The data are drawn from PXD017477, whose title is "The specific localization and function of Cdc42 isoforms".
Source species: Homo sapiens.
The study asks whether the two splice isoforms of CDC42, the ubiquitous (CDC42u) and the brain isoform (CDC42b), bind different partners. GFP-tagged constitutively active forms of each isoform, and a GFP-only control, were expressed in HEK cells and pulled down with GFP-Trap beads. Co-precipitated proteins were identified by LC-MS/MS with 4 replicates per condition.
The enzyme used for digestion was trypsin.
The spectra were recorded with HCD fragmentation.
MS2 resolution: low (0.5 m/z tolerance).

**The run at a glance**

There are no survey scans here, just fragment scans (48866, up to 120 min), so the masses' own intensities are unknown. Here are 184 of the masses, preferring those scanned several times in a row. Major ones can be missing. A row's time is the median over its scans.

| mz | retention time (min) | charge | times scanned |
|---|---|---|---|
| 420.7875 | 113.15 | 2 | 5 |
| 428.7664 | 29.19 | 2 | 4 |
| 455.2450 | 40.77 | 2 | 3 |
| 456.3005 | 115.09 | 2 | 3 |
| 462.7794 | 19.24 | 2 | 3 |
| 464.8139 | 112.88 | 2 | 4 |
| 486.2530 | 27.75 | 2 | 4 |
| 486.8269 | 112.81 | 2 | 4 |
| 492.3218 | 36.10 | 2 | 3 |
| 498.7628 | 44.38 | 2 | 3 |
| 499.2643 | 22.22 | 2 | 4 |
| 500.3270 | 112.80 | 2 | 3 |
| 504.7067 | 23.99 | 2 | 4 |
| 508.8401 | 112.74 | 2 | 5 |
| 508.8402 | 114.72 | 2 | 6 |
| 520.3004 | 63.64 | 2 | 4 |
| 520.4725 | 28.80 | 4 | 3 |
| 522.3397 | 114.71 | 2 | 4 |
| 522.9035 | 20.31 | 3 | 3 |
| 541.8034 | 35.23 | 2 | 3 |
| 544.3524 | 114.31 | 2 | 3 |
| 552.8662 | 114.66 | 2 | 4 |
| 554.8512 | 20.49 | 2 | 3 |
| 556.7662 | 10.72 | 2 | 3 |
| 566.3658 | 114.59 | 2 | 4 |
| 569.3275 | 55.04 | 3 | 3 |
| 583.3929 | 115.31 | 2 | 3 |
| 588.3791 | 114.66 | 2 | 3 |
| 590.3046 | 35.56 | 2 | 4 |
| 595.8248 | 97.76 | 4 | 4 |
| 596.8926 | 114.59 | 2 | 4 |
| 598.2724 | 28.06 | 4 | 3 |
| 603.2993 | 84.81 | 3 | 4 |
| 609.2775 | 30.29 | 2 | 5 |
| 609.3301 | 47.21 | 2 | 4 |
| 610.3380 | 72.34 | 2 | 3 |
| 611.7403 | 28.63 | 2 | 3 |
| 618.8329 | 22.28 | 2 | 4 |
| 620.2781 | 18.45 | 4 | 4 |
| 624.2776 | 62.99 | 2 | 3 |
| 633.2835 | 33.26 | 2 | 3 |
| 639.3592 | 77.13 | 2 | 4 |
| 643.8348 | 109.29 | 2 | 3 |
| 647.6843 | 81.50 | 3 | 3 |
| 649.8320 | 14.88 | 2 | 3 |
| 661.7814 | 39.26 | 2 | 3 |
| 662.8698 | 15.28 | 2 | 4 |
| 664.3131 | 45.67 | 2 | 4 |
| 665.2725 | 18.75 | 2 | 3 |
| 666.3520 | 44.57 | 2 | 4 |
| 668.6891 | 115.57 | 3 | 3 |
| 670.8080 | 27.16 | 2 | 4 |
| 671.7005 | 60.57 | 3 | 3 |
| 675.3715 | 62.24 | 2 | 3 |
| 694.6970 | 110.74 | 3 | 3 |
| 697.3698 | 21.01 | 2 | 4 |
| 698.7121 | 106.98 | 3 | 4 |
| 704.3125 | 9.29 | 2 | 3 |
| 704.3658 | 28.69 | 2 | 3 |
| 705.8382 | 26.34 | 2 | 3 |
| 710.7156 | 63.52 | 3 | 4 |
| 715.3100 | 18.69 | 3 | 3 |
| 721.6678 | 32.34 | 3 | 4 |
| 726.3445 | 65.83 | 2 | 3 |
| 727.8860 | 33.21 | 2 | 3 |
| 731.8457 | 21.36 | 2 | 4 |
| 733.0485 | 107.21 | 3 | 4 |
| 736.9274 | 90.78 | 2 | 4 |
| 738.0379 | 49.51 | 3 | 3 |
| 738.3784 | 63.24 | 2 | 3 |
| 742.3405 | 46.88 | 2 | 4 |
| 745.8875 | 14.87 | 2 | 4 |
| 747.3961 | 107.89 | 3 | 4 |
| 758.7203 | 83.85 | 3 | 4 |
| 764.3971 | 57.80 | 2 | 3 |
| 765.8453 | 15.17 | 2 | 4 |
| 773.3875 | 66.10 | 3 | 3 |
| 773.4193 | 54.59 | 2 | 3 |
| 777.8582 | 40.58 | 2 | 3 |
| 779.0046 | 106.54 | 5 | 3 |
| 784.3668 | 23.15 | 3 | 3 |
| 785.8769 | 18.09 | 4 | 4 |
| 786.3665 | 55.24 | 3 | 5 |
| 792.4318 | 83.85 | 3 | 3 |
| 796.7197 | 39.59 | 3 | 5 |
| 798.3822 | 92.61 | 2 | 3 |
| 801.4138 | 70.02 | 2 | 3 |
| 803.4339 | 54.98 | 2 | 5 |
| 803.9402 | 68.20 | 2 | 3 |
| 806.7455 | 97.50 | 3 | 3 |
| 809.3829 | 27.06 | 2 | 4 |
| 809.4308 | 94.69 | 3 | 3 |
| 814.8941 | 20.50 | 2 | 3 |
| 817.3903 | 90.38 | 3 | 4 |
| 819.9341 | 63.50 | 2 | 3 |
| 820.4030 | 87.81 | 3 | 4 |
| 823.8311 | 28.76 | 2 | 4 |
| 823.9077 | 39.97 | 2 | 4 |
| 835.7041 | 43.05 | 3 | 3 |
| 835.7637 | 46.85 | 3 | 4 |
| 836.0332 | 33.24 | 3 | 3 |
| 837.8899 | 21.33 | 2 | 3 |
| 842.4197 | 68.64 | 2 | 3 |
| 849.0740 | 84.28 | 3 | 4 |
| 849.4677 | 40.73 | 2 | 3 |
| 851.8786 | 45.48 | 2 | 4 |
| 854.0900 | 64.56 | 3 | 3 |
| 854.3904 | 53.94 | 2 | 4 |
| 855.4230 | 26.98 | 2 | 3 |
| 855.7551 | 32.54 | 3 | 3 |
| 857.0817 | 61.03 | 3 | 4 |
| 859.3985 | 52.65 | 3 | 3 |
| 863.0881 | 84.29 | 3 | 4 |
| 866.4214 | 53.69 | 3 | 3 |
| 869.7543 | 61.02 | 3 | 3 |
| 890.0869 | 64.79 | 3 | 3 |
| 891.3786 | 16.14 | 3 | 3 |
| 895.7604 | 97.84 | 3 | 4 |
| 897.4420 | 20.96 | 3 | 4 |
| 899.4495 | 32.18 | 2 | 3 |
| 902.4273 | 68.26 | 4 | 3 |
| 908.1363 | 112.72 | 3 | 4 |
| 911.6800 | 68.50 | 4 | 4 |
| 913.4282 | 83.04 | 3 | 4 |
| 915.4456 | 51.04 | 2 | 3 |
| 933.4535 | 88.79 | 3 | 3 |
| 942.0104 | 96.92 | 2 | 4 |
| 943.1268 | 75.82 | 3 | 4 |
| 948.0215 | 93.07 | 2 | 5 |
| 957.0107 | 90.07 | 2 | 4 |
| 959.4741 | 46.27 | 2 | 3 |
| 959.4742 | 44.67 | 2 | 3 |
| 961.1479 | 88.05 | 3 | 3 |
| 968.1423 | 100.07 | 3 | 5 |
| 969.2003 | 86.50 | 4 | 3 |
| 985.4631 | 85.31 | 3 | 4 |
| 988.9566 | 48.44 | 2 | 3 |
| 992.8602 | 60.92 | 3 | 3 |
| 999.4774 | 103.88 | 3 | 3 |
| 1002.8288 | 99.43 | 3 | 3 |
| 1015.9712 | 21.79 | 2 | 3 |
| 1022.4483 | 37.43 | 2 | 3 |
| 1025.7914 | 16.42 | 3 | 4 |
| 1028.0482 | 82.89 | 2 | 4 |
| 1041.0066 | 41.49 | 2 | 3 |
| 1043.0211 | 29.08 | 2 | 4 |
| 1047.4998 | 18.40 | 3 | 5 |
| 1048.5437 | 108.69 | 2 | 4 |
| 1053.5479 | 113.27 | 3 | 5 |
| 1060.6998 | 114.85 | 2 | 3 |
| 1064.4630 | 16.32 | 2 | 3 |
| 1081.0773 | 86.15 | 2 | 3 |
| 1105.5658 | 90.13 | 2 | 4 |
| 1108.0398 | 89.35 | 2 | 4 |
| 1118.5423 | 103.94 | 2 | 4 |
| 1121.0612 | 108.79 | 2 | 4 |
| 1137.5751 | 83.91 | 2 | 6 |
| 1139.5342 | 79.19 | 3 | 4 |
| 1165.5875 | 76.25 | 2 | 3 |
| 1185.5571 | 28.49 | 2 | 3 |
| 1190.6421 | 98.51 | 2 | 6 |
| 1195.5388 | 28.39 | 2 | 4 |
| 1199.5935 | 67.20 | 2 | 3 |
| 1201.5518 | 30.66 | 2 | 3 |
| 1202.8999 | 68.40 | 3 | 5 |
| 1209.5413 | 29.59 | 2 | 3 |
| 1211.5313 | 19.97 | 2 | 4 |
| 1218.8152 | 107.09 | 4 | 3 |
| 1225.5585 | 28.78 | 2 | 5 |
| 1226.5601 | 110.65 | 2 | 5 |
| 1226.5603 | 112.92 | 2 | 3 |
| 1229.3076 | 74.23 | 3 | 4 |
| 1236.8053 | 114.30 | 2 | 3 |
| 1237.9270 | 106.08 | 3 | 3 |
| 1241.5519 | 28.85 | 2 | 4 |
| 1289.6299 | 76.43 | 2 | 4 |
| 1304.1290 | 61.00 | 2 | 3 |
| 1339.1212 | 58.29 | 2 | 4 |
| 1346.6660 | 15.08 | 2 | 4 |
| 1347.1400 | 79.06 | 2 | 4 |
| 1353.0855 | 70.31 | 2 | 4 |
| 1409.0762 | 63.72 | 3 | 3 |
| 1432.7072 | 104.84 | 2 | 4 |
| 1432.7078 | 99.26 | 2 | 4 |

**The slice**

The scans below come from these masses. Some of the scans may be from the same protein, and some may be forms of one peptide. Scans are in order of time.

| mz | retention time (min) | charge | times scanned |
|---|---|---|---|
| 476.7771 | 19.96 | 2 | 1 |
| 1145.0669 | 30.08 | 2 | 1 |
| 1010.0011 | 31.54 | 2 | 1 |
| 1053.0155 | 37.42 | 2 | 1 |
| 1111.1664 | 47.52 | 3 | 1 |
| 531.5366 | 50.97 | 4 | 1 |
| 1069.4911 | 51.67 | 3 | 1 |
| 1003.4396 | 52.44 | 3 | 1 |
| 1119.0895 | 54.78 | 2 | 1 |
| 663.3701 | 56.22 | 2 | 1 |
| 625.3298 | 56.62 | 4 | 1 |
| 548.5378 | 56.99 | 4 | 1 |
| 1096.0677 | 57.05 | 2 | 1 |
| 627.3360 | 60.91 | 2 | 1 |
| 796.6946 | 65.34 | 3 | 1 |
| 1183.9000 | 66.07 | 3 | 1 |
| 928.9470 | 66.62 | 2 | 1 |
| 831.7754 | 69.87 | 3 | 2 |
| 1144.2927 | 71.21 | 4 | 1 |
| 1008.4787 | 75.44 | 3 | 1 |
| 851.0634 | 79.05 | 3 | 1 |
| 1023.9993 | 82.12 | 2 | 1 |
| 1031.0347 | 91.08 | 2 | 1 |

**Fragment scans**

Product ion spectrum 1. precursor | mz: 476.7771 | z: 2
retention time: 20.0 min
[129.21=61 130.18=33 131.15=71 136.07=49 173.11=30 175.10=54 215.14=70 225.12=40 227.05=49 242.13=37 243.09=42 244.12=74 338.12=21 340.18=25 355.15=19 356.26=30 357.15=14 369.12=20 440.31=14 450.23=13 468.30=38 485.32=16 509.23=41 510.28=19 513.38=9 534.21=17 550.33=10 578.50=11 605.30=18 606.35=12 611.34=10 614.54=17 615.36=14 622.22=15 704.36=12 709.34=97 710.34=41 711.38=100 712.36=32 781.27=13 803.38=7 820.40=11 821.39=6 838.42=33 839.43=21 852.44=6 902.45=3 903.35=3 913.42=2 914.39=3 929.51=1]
Ranked matches: {"LQPELQPK": "98%"}
Peaks accounted for:
m/z 225.12: b2-NH3
m/z 242.13: b2
m/z 243.09: y4++
m/z 244.12: y2
m/z 355.15: y3-NH3
m/z 356.26: y6++
m/z 450.23: b4-H2O
m/z 485.32: y4
m/z 709.34: b6
m/z 710.34: b6 M+1
m/z 711.38: y6
m/z 712.36: y6 M+1
m/z 839.43: y7

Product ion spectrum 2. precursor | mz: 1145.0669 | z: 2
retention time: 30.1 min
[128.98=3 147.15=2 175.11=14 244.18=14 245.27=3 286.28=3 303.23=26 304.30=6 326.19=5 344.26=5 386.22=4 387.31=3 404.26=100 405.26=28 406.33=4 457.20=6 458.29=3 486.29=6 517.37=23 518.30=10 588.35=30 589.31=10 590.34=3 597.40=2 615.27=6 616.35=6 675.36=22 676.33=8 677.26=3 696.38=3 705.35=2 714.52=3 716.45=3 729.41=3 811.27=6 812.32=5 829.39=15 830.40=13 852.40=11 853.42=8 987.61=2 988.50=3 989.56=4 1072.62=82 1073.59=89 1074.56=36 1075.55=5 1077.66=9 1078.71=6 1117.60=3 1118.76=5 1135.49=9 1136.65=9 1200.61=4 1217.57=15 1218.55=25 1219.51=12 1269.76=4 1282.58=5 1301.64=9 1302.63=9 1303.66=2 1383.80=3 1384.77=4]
Ranked matches: {"KDPTGMDPDDIWQLSSSLKR": "90%"}
Peaks accounted for:
m/z 175.11: y1
m/z 244.18: b2
m/z 286.28: y2-NH3
m/z 303.23: y2
m/z 486.29: y4-NH3
m/z 590.34: y5
m/z 1200.61: y10-NH3
m/z 1217.57: y10

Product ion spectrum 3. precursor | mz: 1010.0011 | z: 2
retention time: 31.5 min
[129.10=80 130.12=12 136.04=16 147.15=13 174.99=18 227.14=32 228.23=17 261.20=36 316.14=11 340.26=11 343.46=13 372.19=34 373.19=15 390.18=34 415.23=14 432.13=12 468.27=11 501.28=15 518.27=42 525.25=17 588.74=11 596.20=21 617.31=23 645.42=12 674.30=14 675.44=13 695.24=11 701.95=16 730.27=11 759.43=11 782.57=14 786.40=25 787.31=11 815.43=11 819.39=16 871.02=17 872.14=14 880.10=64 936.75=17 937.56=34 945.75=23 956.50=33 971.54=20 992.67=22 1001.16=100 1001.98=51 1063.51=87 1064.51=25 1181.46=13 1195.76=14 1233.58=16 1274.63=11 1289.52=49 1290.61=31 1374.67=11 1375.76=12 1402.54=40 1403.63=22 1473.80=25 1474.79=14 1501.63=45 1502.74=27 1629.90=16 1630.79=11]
Ranked matches: {"RGEAGWEGGYPEIVKENK": "99%"}
Peaks accounted for:
m/z 129.10: a1
m/z 136.04: Imm-Y
m/z 147.15: y1
m/z 261.20: y2
m/z 372.19: y3-H2O
m/z 390.18: y3
m/z 501.28: y4-NH3
m/z 518.27: y4
m/z 588.74: y10++
m/z 617.31: y5
m/z 645.42: b12++
m/z 701.95: b13++
m/z 730.27: y6
m/z 786.40: b7
m/z 787.31: b7 M+1
m/z 815.43: a8 or b15++
m/z 880.10: b16++
m/z 956.50: y8
m/z 1001.16: precursor-H2O++
m/z 1063.51: b10
m/z 1064.51: b10 M+1
m/z 1233.58: y11
m/z 1289.52: b12
m/z 1290.61: b12 M+1
m/z 1402.54: b13
m/z 1403.63: b13 M+1
m/z 1501.63: b14
m/z 1502.74: b14 M+1
m/z 1629.90: b15
m/z 1630.79: b15 M+1

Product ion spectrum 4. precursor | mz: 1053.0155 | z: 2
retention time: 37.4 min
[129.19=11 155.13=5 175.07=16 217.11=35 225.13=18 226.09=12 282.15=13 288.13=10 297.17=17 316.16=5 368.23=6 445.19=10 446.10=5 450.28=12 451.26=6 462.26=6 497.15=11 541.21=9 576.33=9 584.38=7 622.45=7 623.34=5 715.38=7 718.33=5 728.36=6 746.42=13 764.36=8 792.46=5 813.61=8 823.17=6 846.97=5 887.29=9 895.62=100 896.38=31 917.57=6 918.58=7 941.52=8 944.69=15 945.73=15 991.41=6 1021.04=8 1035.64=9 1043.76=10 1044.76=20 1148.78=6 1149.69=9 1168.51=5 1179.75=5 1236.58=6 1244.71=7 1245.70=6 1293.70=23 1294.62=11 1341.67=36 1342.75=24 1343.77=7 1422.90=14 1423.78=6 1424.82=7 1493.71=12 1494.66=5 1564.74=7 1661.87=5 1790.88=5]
Ranked matches: {"SHGYMSTPPPVKEYLQDR": "90%"}
Peaks accounted for:
m/z 175.07: y1
m/z 225.13: b2
m/z 282.15: b3
m/z 445.19: b4
m/z 576.33: b5
m/z 746.42: b7-H2O
m/z 764.36: b7
m/z 1043.76: precursor-H2O++
m/z 1044.76: precursor-NH3++
m/z 1244.71: y10
m/z 1245.70: y10 M+1
m/z 1341.67: y11
m/z 1342.75: y11 M+1
m/z 1424.82: y12-H2O

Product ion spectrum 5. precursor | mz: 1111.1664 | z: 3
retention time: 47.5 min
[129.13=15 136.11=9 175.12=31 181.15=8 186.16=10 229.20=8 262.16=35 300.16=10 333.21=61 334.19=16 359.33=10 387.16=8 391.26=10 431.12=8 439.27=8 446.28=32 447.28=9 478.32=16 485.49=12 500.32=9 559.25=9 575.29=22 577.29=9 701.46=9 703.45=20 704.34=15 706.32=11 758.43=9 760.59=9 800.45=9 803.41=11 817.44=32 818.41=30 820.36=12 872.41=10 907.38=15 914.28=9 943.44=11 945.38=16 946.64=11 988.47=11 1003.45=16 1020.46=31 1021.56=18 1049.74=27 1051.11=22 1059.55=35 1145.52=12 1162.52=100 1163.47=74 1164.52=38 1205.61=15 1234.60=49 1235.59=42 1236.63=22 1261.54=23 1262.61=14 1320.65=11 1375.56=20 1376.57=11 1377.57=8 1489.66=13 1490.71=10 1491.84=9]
Ranked matches: {"KFDEGENSLGQNSFSTTNNVCNQNQEIASR": "90%"}
Peaks accounted for:
m/z 175.12: y1
m/z 262.16: y2
m/z 333.21: y3
m/z 391.26: b3
m/z 446.28: y4
m/z 447.28: y4 M+1
m/z 559.25: b5-H2O
m/z 575.29: y5
m/z 577.29: b5
m/z 703.45: y6
m/z 706.32: b6
m/z 800.45: y7-NH3
m/z 803.41: b7-NH3
m/z 817.44: y7
m/z 820.36: b7
m/z 907.38: b8
m/z 945.38: y8
m/z 1003.45: b9-NH3
m/z 1020.46: b9
m/z 1021.56: b9 M+1
m/z 1059.55: y9
m/z 1145.52: y10-NH3
m/z 1162.52: y10
m/z 1163.47: y10 M+1
m/z 1205.61: b11
m/z 1261.54: y11
m/z 1262.61: y11 M+1
m/z 1375.56: y12
m/z 1376.57: y12 M+1
m/z 1489.66: y13
m/z 1490.71: y13 M+1

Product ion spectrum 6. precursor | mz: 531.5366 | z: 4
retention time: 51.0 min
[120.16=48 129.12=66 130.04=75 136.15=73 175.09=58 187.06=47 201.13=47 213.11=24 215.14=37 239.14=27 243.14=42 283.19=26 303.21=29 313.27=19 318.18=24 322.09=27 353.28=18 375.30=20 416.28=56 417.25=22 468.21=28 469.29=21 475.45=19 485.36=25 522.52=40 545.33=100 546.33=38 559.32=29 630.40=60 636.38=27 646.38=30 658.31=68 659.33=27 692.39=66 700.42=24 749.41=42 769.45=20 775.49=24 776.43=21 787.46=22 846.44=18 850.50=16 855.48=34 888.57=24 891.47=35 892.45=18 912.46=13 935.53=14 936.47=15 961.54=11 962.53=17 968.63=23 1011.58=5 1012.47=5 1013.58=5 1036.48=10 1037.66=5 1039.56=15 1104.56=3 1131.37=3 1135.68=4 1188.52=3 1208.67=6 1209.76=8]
Ranked matches: {"KGTHIVLWTGDQELELQR": "99%"}
Peaks accounted for:
m/z 175.09: y1
m/z 303.21: y2
m/z 375.30: b7++
m/z 416.28: y3
m/z 417.25: y3 M+1
m/z 468.21: b8++
m/z 545.33: y4
m/z 546.33: y4 M+1
m/z 636.38: b6
m/z 658.31: y5
m/z 659.33: y5 M+1
m/z 749.41: b7
m/z 769.45: y6-H2O
m/z 787.46: y6
m/z 850.50: y14++
m/z 935.53: b8
m/z 1013.58: y8-NH3
m/z 1036.48: b9
m/z 1037.66: b9 M+1
m/z 1188.52: y10
m/z 1208.67: b11

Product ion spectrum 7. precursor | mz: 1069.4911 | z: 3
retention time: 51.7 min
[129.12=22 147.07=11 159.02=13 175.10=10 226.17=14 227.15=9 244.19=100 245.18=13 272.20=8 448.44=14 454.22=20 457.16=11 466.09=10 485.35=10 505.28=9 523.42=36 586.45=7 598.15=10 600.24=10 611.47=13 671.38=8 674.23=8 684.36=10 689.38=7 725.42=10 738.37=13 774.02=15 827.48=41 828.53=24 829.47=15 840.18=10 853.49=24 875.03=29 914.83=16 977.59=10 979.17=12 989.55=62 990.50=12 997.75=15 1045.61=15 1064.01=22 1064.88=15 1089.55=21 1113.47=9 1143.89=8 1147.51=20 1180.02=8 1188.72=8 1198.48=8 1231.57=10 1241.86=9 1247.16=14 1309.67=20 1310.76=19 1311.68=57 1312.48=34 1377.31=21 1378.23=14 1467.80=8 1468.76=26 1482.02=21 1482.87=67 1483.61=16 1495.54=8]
Ranked matches: {"RTREEEEDSTIEASDQVSDDTVEMPLPK": "99%"}
Peaks accounted for:
m/z 129.12: a1 or y1-H2O
m/z 147.07: y1
m/z 226.17: y2-H2O
m/z 244.19: y2
m/z 272.20: b4++
m/z 454.22: y4
m/z 466.09: b7++
m/z 523.42: b8++
m/z 674.23: b11++
m/z 738.37: b12++
m/z 774.02: b13++
m/z 875.03: b15++ or b23+++
m/z 1045.61: b8
m/z 1089.55: b19++
m/z 1188.72: b21-H2O++
m/z 1231.57: y11
m/z 1247.16: b22++
m/z 1311.68: b23++
m/z 1377.31: b24++

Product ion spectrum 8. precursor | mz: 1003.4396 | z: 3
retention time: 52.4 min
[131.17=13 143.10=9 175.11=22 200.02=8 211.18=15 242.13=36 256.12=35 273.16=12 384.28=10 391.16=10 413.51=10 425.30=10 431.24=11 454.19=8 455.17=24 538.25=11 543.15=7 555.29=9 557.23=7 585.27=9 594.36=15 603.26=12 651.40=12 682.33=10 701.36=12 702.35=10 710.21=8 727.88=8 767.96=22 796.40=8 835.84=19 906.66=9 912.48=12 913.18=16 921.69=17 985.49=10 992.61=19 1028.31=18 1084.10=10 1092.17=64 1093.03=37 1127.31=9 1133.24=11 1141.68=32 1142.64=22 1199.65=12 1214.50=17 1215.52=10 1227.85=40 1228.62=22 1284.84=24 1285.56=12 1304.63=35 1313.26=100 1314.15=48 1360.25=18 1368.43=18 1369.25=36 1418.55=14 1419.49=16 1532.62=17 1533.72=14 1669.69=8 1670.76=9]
Ranked matches: {"AAIQGNGDVGAAAATAHNGFSCSNCS[-18.0106]M[+15.9949]LSER": "25%", "AAIQGNGDVGAAAATAHNGFSCS[-18.0106]NCSM[+15.9949]LSER": "10%"}
Peaks accounted for, assuming the first:
m/z 143.10: b2
m/z 175.11: y1
m/z 256.12: b3
m/z 384.28: b4
m/z 391.16: y3
m/z 538.25: b6-NH3
m/z 555.29: b6
m/z 557.23: y15+++
m/z 594.36: b7-H2O
m/z 651.40: y5
m/z 710.21: b8-NH3 or y13++
m/z 912.48: y17-H2O++ or y28-H2O+++
m/z 921.69: y17++
m/z 992.61: y19++
m/z 1028.31: y20++ or b23-NH3++
m/z 1092.17: y22++
m/z 1127.31: y10
m/z 1141.68: y23++
m/z 1214.50: y11
m/z 1215.52: y11 M+1
m/z 1227.85: y25++
m/z 1284.84: y26++
m/z 1313.26: y27++
m/z 1418.55: y13
m/z 1532.62: y14
m/z 1533.72: y14 M+1
m/z 1669.69: y15
m/z 1670.76: y15 M+1

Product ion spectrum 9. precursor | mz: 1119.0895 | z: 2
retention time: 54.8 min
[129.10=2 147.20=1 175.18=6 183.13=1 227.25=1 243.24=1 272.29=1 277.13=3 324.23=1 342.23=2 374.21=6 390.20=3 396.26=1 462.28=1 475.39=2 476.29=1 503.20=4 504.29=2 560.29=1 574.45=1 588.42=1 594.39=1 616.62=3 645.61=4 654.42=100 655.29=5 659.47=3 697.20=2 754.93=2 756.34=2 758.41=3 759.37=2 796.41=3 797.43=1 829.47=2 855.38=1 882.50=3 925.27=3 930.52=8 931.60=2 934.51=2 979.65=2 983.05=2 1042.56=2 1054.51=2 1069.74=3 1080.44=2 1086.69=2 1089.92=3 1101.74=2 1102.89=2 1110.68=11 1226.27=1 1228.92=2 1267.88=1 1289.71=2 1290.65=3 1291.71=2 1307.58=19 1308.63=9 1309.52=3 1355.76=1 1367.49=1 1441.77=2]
Ranked matches: {"YLLLLAAGDPREEVHGEAQR": "99%"}
Peaks accounted for:
m/z 175.18: y1
m/z 277.13: b2
m/z 374.21: y3
m/z 390.20: b3
m/z 560.29: y5
m/z 654.42: y11++
m/z 659.47: a6
m/z 697.20: y6
m/z 758.41: b7
m/z 796.41: y7
m/z 925.27: y8
m/z 930.52: b9
m/z 931.60: b9 M+1
m/z 1054.51: y9
m/z 1290.65: y11-NH3
m/z 1291.71: y11-NH3 M+1
m/z 1307.58: y11
m/z 1308.63: y11 M+1
m/z 1441.77: b13

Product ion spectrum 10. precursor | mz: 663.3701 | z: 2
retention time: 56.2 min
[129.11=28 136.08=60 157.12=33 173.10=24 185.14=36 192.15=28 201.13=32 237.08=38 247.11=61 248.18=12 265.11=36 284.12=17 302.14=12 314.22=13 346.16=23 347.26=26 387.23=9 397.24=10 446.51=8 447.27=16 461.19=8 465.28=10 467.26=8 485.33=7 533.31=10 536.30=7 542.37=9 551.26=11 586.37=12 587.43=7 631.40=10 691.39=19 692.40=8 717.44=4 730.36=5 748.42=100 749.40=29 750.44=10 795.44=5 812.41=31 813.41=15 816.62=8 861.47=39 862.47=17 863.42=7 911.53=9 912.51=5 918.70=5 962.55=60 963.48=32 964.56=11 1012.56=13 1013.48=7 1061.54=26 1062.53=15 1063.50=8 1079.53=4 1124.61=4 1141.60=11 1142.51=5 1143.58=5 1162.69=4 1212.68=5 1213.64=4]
Ranked matches: {"YTVTLGGTSVTVK": "99%"}
Peaks accounted for:
m/z 129.11: y1-H2O
m/z 237.08: a2
m/z 247.11: b2-H2O
m/z 265.11: b2
m/z 346.16: b3-H2O
m/z 347.26: y3
m/z 447.27: b4-H2O
m/z 465.28: b4
m/z 533.31: y5
m/z 691.39: y7
m/z 692.40: b7
m/z 730.36: y8-H2O
m/z 748.42: y8
m/z 749.40: y8 M+1
m/z 861.47: y9
m/z 962.55: y10
m/z 963.48: y10 M+1
m/z 1061.54: y11
m/z 1162.69: y12

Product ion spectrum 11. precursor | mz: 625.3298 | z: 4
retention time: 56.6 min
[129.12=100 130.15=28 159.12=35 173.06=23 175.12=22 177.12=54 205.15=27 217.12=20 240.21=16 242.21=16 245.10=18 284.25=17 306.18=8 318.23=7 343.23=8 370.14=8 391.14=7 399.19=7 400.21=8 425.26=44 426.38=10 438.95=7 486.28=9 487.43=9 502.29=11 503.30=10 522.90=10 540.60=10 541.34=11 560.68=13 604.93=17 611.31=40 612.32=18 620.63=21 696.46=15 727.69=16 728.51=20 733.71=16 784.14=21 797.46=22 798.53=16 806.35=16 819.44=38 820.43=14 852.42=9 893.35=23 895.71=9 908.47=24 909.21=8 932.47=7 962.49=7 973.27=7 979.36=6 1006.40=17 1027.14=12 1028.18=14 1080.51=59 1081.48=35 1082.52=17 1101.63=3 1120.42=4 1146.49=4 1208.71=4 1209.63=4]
Ranked matches: {"GFLKEEDLTEKKPWWWHLR": "99%"}
Peaks accounted for:
m/z 159.12: Imm-W
m/z 175.12: y1
m/z 177.12: a2
m/z 205.15: b2
m/z 306.18: y4++
m/z 318.23: b3
m/z 399.19: y5++
m/z 425.26: y3
m/z 426.38: y3 M+1
m/z 560.68: y12+++
m/z 604.93: y8++
m/z 611.31: y4
m/z 612.32: y4 M+1
m/z 733.71: y10++
m/z 784.14: y11++
m/z 797.46: y5
m/z 819.44: b7
m/z 820.43: b7 M+1
m/z 932.47: b8
m/z 962.49: y14++
m/z 1027.14: y15++
m/z 1080.51: y7
m/z 1081.48: y7 M+1
m/z 1208.71: y8
m/z 1209.63: y8 M+1

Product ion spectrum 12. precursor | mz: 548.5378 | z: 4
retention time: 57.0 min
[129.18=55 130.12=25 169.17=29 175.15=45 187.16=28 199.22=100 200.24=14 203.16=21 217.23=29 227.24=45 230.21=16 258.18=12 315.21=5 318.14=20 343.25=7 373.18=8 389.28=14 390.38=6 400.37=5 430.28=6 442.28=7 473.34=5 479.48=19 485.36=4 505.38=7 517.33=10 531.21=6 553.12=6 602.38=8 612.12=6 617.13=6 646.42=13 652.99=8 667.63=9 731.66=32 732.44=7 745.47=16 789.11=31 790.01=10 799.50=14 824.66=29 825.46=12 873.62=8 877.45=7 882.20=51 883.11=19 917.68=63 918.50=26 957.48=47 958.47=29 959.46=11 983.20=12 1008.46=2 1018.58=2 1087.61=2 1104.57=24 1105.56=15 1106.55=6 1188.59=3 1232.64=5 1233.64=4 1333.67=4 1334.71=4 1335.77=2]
Ranked matches: {"ILMADADGATKFPDVEKLEK": "99%"}
Peaks accounted for:
m/z 129.18: y1-H2O
m/z 199.22: a2
m/z 227.24: b2
m/z 258.18: y2-H2O
m/z 373.18: y6++
m/z 389.28: y3
m/z 479.48: y8++
m/z 517.33: y4
m/z 612.12: y17+++
m/z 617.13: y10++
m/z 646.42: y5
m/z 667.63: y11++
m/z 731.66: y13++
m/z 745.47: y6
m/z 789.11: y14++
m/z 824.66: y15++
m/z 882.20: y16++
m/z 917.68: y17++
m/z 957.48: y8
m/z 983.20: y18++
m/z 1104.57: y9
m/z 1105.56: y9 M+1
m/z 1232.64: y10
m/z 1233.64: y10 M+1
m/z 1333.67: y11
m/z 1334.71: y11 M+1

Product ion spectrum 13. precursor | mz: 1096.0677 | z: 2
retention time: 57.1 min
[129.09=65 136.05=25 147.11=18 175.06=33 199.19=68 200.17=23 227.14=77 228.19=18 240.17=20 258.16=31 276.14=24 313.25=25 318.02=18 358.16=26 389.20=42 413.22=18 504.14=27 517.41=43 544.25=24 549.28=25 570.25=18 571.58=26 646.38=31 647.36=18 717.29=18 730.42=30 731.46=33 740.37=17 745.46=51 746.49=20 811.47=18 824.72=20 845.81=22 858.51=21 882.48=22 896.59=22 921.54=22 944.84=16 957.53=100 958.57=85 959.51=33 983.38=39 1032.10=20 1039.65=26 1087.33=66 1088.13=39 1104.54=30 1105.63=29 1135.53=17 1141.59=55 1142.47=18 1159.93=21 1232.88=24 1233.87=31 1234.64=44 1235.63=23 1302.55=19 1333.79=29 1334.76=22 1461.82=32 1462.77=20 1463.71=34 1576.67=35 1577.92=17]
The same neutral mass as scan 12, at another charge and at about the same time. The peaks in common include that scan's y5, y6, y8, y9, y11, y13++, y15++ and y18++.
Ranked matches: {"ILMADADGATKFPDVEKLEK": "99%"}
Peaks accounted for:
m/z 129.09: y1-H2O
m/z 147.11: y1
m/z 199.19: a2
m/z 227.14: b2
m/z 258.16: y2-H2O
m/z 276.14: y2
m/z 358.16: b3
m/z 389.20: y3
m/z 517.41: y4
m/z 544.25: b5
m/z 646.38: y5
m/z 730.42: b7
m/z 731.46: y13++
m/z 745.46: y6
m/z 746.49: y6 M+1
m/z 824.72: y15++
m/z 858.51: b9
m/z 957.53: y8
m/z 983.38: y18++
m/z 1039.65: y19++
m/z 1087.33: precursor-H2O++
m/z 1104.54: y9
m/z 1234.64: b12
m/z 1235.63: b12 M+1
m/z 1333.79: y11
m/z 1334.76: y11 M+1
m/z 1461.82: y13
m/z 1462.77: y13 M+1
m/z 1576.67: y14

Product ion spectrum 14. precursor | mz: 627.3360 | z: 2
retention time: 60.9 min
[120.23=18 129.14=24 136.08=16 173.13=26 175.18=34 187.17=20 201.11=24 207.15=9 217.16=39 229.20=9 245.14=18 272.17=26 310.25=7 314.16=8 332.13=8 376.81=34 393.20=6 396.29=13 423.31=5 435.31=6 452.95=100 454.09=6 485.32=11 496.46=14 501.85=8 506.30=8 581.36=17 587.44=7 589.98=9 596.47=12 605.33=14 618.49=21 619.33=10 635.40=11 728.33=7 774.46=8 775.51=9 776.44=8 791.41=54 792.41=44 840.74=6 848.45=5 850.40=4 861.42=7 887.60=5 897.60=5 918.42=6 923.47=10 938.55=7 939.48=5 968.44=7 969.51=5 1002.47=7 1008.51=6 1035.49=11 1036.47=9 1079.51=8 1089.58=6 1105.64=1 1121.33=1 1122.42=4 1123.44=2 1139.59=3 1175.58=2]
Ranked matches: {"FSDLRELFAR": "99%"}
Peaks accounted for:
m/z 175.18: y1
m/z 207.15: a2
m/z 217.16: b2-H2O
m/z 229.20: y2-NH3
m/z 332.13: b3-H2O
m/z 393.20: y3
m/z 396.29: y6++
m/z 435.31: a4
m/z 452.95: y7++
m/z 506.30: y4
m/z 618.49: precursor-H2O++
m/z 635.40: y5
m/z 774.46: y6-NH3
m/z 791.41: y6
m/z 861.42: b7
m/z 887.60: y7-NH3
m/z 1002.47: y8-NH3
m/z 1008.51: b8
m/z 1079.51: b9
m/z 1089.58: y9-NH3

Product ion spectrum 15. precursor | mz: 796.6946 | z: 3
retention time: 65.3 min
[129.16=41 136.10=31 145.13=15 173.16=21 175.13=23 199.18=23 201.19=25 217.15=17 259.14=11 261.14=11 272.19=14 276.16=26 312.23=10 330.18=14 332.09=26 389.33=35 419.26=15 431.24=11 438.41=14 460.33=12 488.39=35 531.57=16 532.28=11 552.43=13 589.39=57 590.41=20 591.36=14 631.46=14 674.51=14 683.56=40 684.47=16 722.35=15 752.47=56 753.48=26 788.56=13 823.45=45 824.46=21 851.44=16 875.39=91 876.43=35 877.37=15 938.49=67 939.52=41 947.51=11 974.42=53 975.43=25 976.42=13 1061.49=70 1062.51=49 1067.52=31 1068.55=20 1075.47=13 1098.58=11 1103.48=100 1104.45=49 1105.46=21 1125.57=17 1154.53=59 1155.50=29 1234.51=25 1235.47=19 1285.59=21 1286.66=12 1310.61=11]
Ranked matches: {"IRCEEEDVEMSEDAYTVLTR": "90%"}
Peaks accounted for:
m/z 136.10: Imm-Y
m/z 175.13: y1
m/z 259.14: y2-NH3
m/z 276.16: y2
m/z 389.33: y3
m/z 438.41: b7++
m/z 488.39: y4
m/z 552.43: b9++
m/z 589.39: y5
m/z 590.41: y5 M+1
m/z 752.47: y6
m/z 753.48: y6 M+1
m/z 823.45: y7
m/z 824.46: y7 M+1
m/z 875.39: b7
m/z 876.43: b7 M+1
m/z 938.49: y8
m/z 939.52: y8 M+1
m/z 974.42: b8
m/z 975.43: b8 M+1
m/z 1067.52: y9
m/z 1068.55: y9 M+1
m/z 1075.47: a9
m/z 1098.58: b19-H2O++
m/z 1103.48: b9
m/z 1104.45: b9 M+1
m/z 1154.53: y10
m/z 1155.50: y10 M+1
m/z 1234.51: b10
m/z 1235.47: b10 M+1
m/z 1285.59: y11
m/z 1286.66: y11 M+1

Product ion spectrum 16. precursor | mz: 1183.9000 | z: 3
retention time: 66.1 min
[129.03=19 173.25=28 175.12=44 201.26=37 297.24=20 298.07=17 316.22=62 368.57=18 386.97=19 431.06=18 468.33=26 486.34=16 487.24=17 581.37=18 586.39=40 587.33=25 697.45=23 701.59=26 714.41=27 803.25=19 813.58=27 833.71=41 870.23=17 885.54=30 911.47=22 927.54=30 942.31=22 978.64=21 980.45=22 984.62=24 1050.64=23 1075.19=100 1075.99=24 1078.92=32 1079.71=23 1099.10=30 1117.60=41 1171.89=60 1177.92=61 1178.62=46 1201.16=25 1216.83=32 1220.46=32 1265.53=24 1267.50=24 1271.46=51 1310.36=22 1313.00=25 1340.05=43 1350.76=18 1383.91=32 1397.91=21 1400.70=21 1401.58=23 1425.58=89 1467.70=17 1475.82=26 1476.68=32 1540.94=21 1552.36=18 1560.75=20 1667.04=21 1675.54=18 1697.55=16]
Ranked matches: {"TVDLGLTGNHGVVHPSLADSAN[+0.9840]KFEENTYCFGR": "70%", "TVDLGLTGNHGVVHPSLADSANKFEENTYCFGR isolated at M+1": "15%"}
Peaks accounted for, assuming the first:
m/z 173.25: a2
m/z 175.12: y1
m/z 201.26: b2
m/z 316.22: b3
m/z 431.06: y7++
m/z 468.33: b5-H2O
m/z 486.34: b5
m/z 581.37: b6-H2O
m/z 697.45: y11++
m/z 984.62: y27+++
m/z 1075.19: y19++
m/z 1078.92: b22++ or y30+++
m/z 1117.60: y31+++
m/z 1177.92: precursor-H2O+++
m/z 1216.83: b24++
m/z 1265.53: y10
m/z 1271.46: y23++
m/z 1340.05: y24++
m/z 1400.70: b14
m/z 1425.58: y26++
m/z 1552.36: y29-H2O++
m/z 1675.54: y31++

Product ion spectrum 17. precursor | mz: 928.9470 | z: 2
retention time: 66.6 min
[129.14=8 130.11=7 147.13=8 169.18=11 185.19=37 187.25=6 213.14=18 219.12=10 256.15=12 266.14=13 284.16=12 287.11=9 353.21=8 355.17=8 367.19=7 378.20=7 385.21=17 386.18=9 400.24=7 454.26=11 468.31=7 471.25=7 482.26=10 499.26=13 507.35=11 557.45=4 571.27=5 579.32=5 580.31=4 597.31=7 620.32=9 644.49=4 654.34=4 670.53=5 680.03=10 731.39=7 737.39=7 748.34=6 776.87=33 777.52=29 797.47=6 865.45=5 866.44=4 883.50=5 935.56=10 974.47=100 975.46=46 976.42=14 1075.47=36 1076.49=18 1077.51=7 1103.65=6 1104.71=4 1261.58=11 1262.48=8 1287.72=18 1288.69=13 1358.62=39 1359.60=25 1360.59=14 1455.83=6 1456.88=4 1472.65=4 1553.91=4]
Ranked matches: {"VIGDNPWTPEQLEQCK": "90%"}
Peaks accounted for:
m/z 129.14: y1-H2O
m/z 147.13: y1
m/z 185.19: a2
m/z 213.14: b2
m/z 367.19: b4-H2O
m/z 378.20: y3
m/z 385.21: b4
m/z 471.25: a5
m/z 482.26: b5-NH3
m/z 499.26: b5
m/z 507.35: y4
m/z 579.32: b6-NH3
m/z 620.32: y5
m/z 680.03: y11++
m/z 731.39: y6-NH3
m/z 748.34: y6
m/z 865.45: b8-H2O
m/z 883.50: b8
m/z 974.47: y8
m/z 975.46: y8 M+1
m/z 1075.47: y9
m/z 1076.49: y9 M+1
m/z 1261.58: y10
m/z 1262.48: y10 M+1
m/z 1358.62: y11
m/z 1359.60: y11 M+1
m/z 1472.65: y12

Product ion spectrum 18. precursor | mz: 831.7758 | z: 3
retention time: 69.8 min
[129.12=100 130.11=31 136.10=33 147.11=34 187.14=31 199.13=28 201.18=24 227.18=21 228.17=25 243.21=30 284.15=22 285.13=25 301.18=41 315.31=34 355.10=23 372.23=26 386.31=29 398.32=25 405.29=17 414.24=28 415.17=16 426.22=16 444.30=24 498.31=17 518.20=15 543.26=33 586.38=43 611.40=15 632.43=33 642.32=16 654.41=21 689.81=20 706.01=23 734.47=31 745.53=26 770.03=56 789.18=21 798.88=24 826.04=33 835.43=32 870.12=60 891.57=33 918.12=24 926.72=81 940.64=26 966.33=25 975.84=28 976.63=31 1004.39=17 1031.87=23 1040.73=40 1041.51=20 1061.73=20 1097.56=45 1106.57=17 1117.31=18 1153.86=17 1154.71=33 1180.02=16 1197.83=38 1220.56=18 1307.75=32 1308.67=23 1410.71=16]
Ranked matches: {"VSGGLEVLAEKCPNLTHLNLSGNK": "90%"}
Peaks accounted for:
m/z 129.12: y1-H2O
m/z 147.11: y1
m/z 187.14: b2
m/z 243.21: y2-H2O
m/z 301.18: b4
m/z 386.31: a5
m/z 405.29: y4
m/z 414.24: b5
m/z 518.20: y5
m/z 543.26: b6
m/z 632.43: y6
m/z 642.32: b7 or b13++
m/z 654.41: y12++
m/z 706.01: y13++
m/z 745.53: y7
m/z 770.03: y14++ or y22+++
m/z 798.88: y23+++
m/z 826.04: precursor-H2O+++
m/z 870.12: y16++
m/z 926.72: y17++
m/z 1040.73: y19++
m/z 1097.56: y20++
m/z 1117.31: b22++
m/z 1197.83: y23++
m/z 1307.75: y12
m/z 1308.67: y12 M+1
m/z 1410.71: y13

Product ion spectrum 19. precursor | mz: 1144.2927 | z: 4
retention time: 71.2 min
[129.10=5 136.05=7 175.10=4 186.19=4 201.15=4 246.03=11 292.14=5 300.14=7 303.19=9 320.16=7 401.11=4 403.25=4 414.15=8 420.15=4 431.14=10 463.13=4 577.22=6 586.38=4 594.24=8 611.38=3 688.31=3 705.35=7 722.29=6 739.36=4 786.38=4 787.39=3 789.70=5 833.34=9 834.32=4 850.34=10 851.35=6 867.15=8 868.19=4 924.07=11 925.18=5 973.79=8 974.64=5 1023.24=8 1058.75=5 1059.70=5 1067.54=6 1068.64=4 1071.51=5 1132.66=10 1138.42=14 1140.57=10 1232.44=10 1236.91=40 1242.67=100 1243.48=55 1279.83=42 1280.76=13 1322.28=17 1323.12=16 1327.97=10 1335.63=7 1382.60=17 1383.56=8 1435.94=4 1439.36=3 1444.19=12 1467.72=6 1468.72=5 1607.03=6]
Ranked matches: {"MNGQYQQPTDSLNNDNKYSLFAVVNHQGTLESGHYTSFIR": "90%"}
Peaks accounted for:
m/z 136.05: Imm-Y
m/z 175.10: y1
m/z 246.03: b2
m/z 303.19: b3
m/z 414.15: b4-NH3
m/z 431.14: b4
m/z 577.22: b5-NH3
m/z 594.24: b5
m/z 705.35: b6-NH3
m/z 722.29: b6
m/z 786.38: y6
m/z 833.34: b7-NH3
m/z 834.32: b7-NH3 M+1
m/z 850.34: b7
m/z 851.35: b7 M+1
m/z 867.15: y15++
m/z 924.07: y16++
m/z 973.79: y17++
m/z 1023.24: y18++
m/z 1058.75: y19++
m/z 1067.54: y9
m/z 1068.64: y9 M+1
m/z 1232.44: y22++ or b11-H2O
m/z 1242.67: y33+++
m/z 1327.97: y35+++
m/z 1335.63: a12
m/z 1467.72: y13
m/z 1468.72: y13 M+1

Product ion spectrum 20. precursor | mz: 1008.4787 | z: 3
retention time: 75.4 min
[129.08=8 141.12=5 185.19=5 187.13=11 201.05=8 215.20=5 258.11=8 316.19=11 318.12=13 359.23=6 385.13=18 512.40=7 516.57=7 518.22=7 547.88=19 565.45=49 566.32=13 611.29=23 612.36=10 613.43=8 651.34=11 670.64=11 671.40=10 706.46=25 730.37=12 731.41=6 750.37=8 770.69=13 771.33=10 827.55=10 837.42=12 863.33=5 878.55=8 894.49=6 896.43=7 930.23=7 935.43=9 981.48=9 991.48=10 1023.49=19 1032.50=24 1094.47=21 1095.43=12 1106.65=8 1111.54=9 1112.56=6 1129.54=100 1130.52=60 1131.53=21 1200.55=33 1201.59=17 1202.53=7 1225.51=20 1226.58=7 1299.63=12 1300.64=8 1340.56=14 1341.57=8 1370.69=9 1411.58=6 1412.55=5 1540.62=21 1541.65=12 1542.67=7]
Ranked matches: {"[+42.0106]-VSRPEPEGEAMDAELAVAPPGCSHLGSFK": "90%"}
Peaks accounted for:
m/z 129.08: y1-H2O
m/z 201.05: a2
m/z 385.13: b3
m/z 512.40: b9++
m/z 547.88: b10++
m/z 565.45: y11++
m/z 611.29: b5
m/z 612.36: b5 M+1
m/z 670.64: b12++
m/z 706.46: b13++
m/z 770.69: b14++
m/z 827.55: b15++
m/z 837.42: b7
m/z 878.55: y8
m/z 894.49: b8
m/z 935.43: y9
m/z 1023.49: b9
m/z 1032.50: y10
m/z 1094.47: b10
m/z 1095.43: b10 M+1
m/z 1111.54: y11-H2O
m/z 1129.54: y11
m/z 1130.52: y11 M+1
m/z 1200.55: y12
m/z 1201.59: y12 M+1
m/z 1225.51: b11
m/z 1226.58: b11 M+1
m/z 1299.63: y13
m/z 1300.64: y13 M+1
m/z 1340.56: b12
m/z 1341.57: b12 M+1
m/z 1370.69: y14
m/z 1411.58: b13
m/z 1412.55: b13 M+1
m/z 1540.62: b14
m/z 1541.65: b14 M+1

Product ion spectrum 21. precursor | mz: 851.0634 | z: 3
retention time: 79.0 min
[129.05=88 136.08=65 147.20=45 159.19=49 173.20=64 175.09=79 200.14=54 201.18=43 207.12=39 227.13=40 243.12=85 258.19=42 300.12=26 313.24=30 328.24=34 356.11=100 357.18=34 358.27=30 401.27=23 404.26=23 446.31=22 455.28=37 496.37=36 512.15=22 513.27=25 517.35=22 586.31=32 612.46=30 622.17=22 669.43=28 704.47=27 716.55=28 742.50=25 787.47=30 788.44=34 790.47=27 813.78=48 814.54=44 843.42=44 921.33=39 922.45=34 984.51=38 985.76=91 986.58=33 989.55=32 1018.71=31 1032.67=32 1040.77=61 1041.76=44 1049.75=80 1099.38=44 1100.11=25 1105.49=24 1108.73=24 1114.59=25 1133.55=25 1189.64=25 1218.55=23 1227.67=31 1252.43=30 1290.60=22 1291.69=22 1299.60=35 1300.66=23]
Ranked matches: {"KESTSEQMPSFPEMVYYIQEK": "99%"}
Peaks accounted for:
m/z 129.05: y1-H2O
m/z 136.08: Imm-Y
m/z 147.20: y1
m/z 173.20: b3++
m/z 258.19: b2
m/z 404.26: y3
m/z 446.31: b4
m/z 517.35: y4
m/z 790.47: b7
m/z 843.42: y6
m/z 921.33: b8
m/z 1105.49: b10
m/z 1252.43: b11
m/z 1299.60: y10
m/z 1300.66: y10 M+1

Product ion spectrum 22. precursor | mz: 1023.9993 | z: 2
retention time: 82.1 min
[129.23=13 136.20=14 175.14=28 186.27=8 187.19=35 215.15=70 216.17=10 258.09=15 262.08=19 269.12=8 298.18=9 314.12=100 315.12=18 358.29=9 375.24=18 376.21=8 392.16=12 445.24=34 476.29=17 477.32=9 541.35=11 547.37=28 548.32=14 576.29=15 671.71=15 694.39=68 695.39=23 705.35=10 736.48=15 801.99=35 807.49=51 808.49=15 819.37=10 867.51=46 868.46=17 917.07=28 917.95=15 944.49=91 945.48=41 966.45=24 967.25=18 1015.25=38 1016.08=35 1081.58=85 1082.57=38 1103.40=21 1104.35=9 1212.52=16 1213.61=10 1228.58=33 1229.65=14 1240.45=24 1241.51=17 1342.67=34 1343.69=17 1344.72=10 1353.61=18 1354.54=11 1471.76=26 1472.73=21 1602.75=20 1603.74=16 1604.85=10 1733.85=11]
Ranked matches: {"DVVMMENFHHIFATLSR": "99%"}
Peaks accounted for:
m/z 175.14: y1
m/z 187.19: a2
m/z 215.15: b2
m/z 262.08: y2
m/z 314.12: b3
m/z 358.29: y3-NH3
m/z 375.24: y3
m/z 445.24: b4
m/z 476.29: y4
m/z 541.35: y9++
m/z 547.37: y5
m/z 576.29: b5
m/z 694.39: y6
m/z 695.39: y6 M+1
m/z 705.35: b6
m/z 736.48: y12++
m/z 801.99: y13++
m/z 807.49: y7
m/z 808.49: y7 M+1
m/z 819.37: b7
m/z 867.51: y14++
m/z 917.07: y15++
m/z 944.49: y8
m/z 945.48: y8 M+1
m/z 966.45: b8
m/z 1015.25: precursor-H2O++
m/z 1081.58: y9
m/z 1082.57: y9 M+1
m/z 1103.40: b9
m/z 1104.35: b9 M+1
m/z 1212.52: a10
m/z 1228.58: y10
m/z 1229.65: y10 M+1
m/z 1240.45: b10
m/z 1241.51: b10 M+1
m/z 1342.67: y11
m/z 1343.69: y11 M+1
m/z 1353.61: b11
m/z 1354.54: b11 M+1
m/z 1471.76: y12
m/z 1472.73: y12 M+1
m/z 1602.75: y13
m/z 1603.74: y13 M+1
m/z 1733.85: y14

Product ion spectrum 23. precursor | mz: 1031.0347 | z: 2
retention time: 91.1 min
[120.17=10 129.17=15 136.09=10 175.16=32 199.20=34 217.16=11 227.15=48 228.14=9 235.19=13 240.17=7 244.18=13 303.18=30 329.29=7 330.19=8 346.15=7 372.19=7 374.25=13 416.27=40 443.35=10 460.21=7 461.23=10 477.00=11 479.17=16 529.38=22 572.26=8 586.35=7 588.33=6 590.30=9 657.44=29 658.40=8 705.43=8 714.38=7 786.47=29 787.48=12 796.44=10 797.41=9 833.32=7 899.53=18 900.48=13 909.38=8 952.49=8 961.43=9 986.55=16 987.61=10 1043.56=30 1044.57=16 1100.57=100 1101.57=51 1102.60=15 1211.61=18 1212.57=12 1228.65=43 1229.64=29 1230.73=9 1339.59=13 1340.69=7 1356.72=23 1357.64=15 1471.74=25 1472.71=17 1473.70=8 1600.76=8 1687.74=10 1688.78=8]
Ranked matches: {"LLFSEDQQGGSLEQLLQR": "99%"}
Peaks accounted for:
m/z 120.17: Imm-F
m/z 175.16: y1
m/z 199.20: a2
m/z 227.15: b2
m/z 303.18: y2
m/z 346.15: a3
m/z 374.25: b3
m/z 416.27: y3
m/z 443.35: b4-H2O
m/z 461.23: b4
m/z 529.38: y4
m/z 572.26: b5-H2O
m/z 590.30: b5
m/z 657.44: y5
m/z 658.40: y5 M+1
m/z 705.43: b6
m/z 786.47: y6
m/z 787.48: y6 M+1
m/z 833.32: b7
m/z 899.53: y7
m/z 900.48: y7 M+1
m/z 961.43: b8
m/z 986.55: y8
m/z 987.61: y8 M+1
m/z 1043.56: y9
m/z 1044.57: y9 M+1
m/z 1100.57: y10
m/z 1101.57: y10 M+1
m/z 1211.61: y11-NH3
m/z 1212.57: y11-NH3 M+1
m/z 1228.65: y11
m/z 1229.64: y11 M+1
m/z 1356.72: y12
m/z 1357.64: y12 M+1
m/z 1471.74: y13
m/z 1472.71: y13 M+1
m/z 1600.76: y14
m/z 1687.74: y15
m/z 1688.78: y15 M+1

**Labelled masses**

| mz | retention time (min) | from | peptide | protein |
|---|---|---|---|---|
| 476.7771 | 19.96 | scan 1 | LQPELQPK | TIMELESS |
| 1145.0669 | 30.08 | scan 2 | KDPTGMDPDDIWQLSSSLKR | SPCS2 |
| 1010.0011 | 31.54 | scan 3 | RGEAGWEGGYPEIVKENK | NSUN2 |
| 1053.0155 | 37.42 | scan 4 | SHGYMSTPPPVKEYLQDR | FAM210A |
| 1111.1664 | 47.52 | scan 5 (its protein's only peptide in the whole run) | KFDEGENSLGQNSFSTTNNVCNQNQEIASR | MBOAT2 (rests on one peptide) |
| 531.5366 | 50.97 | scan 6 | KGTHIVLWTGDQELELQR | TIMELESS |
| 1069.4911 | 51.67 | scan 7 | RTREEEEDSTIEASDQVSDDTVEMPLPK | TPR |
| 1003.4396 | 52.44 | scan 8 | AAIQGNGDVGAAAATAHNGFSCSNCS[-18.0106]M[+15.9949]LSER (only a guess) | SUN1, if the peptide is right |
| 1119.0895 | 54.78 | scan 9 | YLLLLAAGDPREEVHGEAQR | ECPAS |
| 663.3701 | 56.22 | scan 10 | YTVTLGGTSVTVK | FAM210A |
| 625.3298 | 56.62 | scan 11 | GFLKEEDLTEKKPWWWHLR | CBS |
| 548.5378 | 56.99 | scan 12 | ILMADADGATKFPDVEKLEK | ALG5 |
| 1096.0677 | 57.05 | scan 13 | ILMADADGATKFPDVEKLEK | ALG5 |
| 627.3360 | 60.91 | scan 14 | FSDLRELFAR | EXOC1 |
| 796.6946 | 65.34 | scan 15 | IRCEEEDVEMSEDAYTVLTR | RUVBL2 |
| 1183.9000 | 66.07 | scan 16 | TVDLGLTGNHGVVHPSLADSAN[+0.9840]KFEENTYCFGR (uncertain) | ACAD9 |
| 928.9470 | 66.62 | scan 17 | VIGDNPWTPEQLEQCK | ECPAS |
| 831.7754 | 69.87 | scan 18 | VSGGLEVLAEKCPNLTHLNLSGNK | ANP32A |
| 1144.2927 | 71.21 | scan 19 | MNGQYQQPTDSLNNDNKYSLFAVVNHQGTLESGHYTSFIR | USP22 |
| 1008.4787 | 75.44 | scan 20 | [+42.0106]-VSRPEPEGEAMDAELAVAPPGCSHLGSFK | USP22 |
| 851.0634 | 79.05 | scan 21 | KESTSEQMPSFPEMVYYIQEK | ECPAS |
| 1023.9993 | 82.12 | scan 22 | DVVMMENFHHIFATLSR | EXOC1 |
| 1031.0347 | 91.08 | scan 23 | LLFSEDQQGGSLEQLLQR | SUN1 |

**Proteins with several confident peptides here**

- Scans 1 and 6: 2 peptides of Protein timeless homolog (TIMELESS, Q9UNS1). These scans cover residues 882-899 and 1107-1114 of its 1208 residues.
- Scans 4 and 10: 2 peptides of Protein FAM210A (FAM210A, Q96ND0). These scans cover residues 202-214 and 218-235 of its 272 residues.
- Scans 9, 17 and 21: 3 peptides of Proteasome adapter and scaffold protein ECM29 (ECPAS, Q5VYK3). These scans cover residues 229-244, 517-536 and 547-567 of its 1845 residues.
- Scans 14 and 22: 2 peptides of Exocyst complex component 1 (EXOC1, Q9NV70). These scans cover residues 336-345 and 726-742 of its 894 residues.
- Scans 19 and 20: 2 peptides of Ubiquitin carboxyl-terminal hydrolase 22 (USP22, Q9UPT9). These scans cover residues 2-30 and 446-485 of its 525 residues.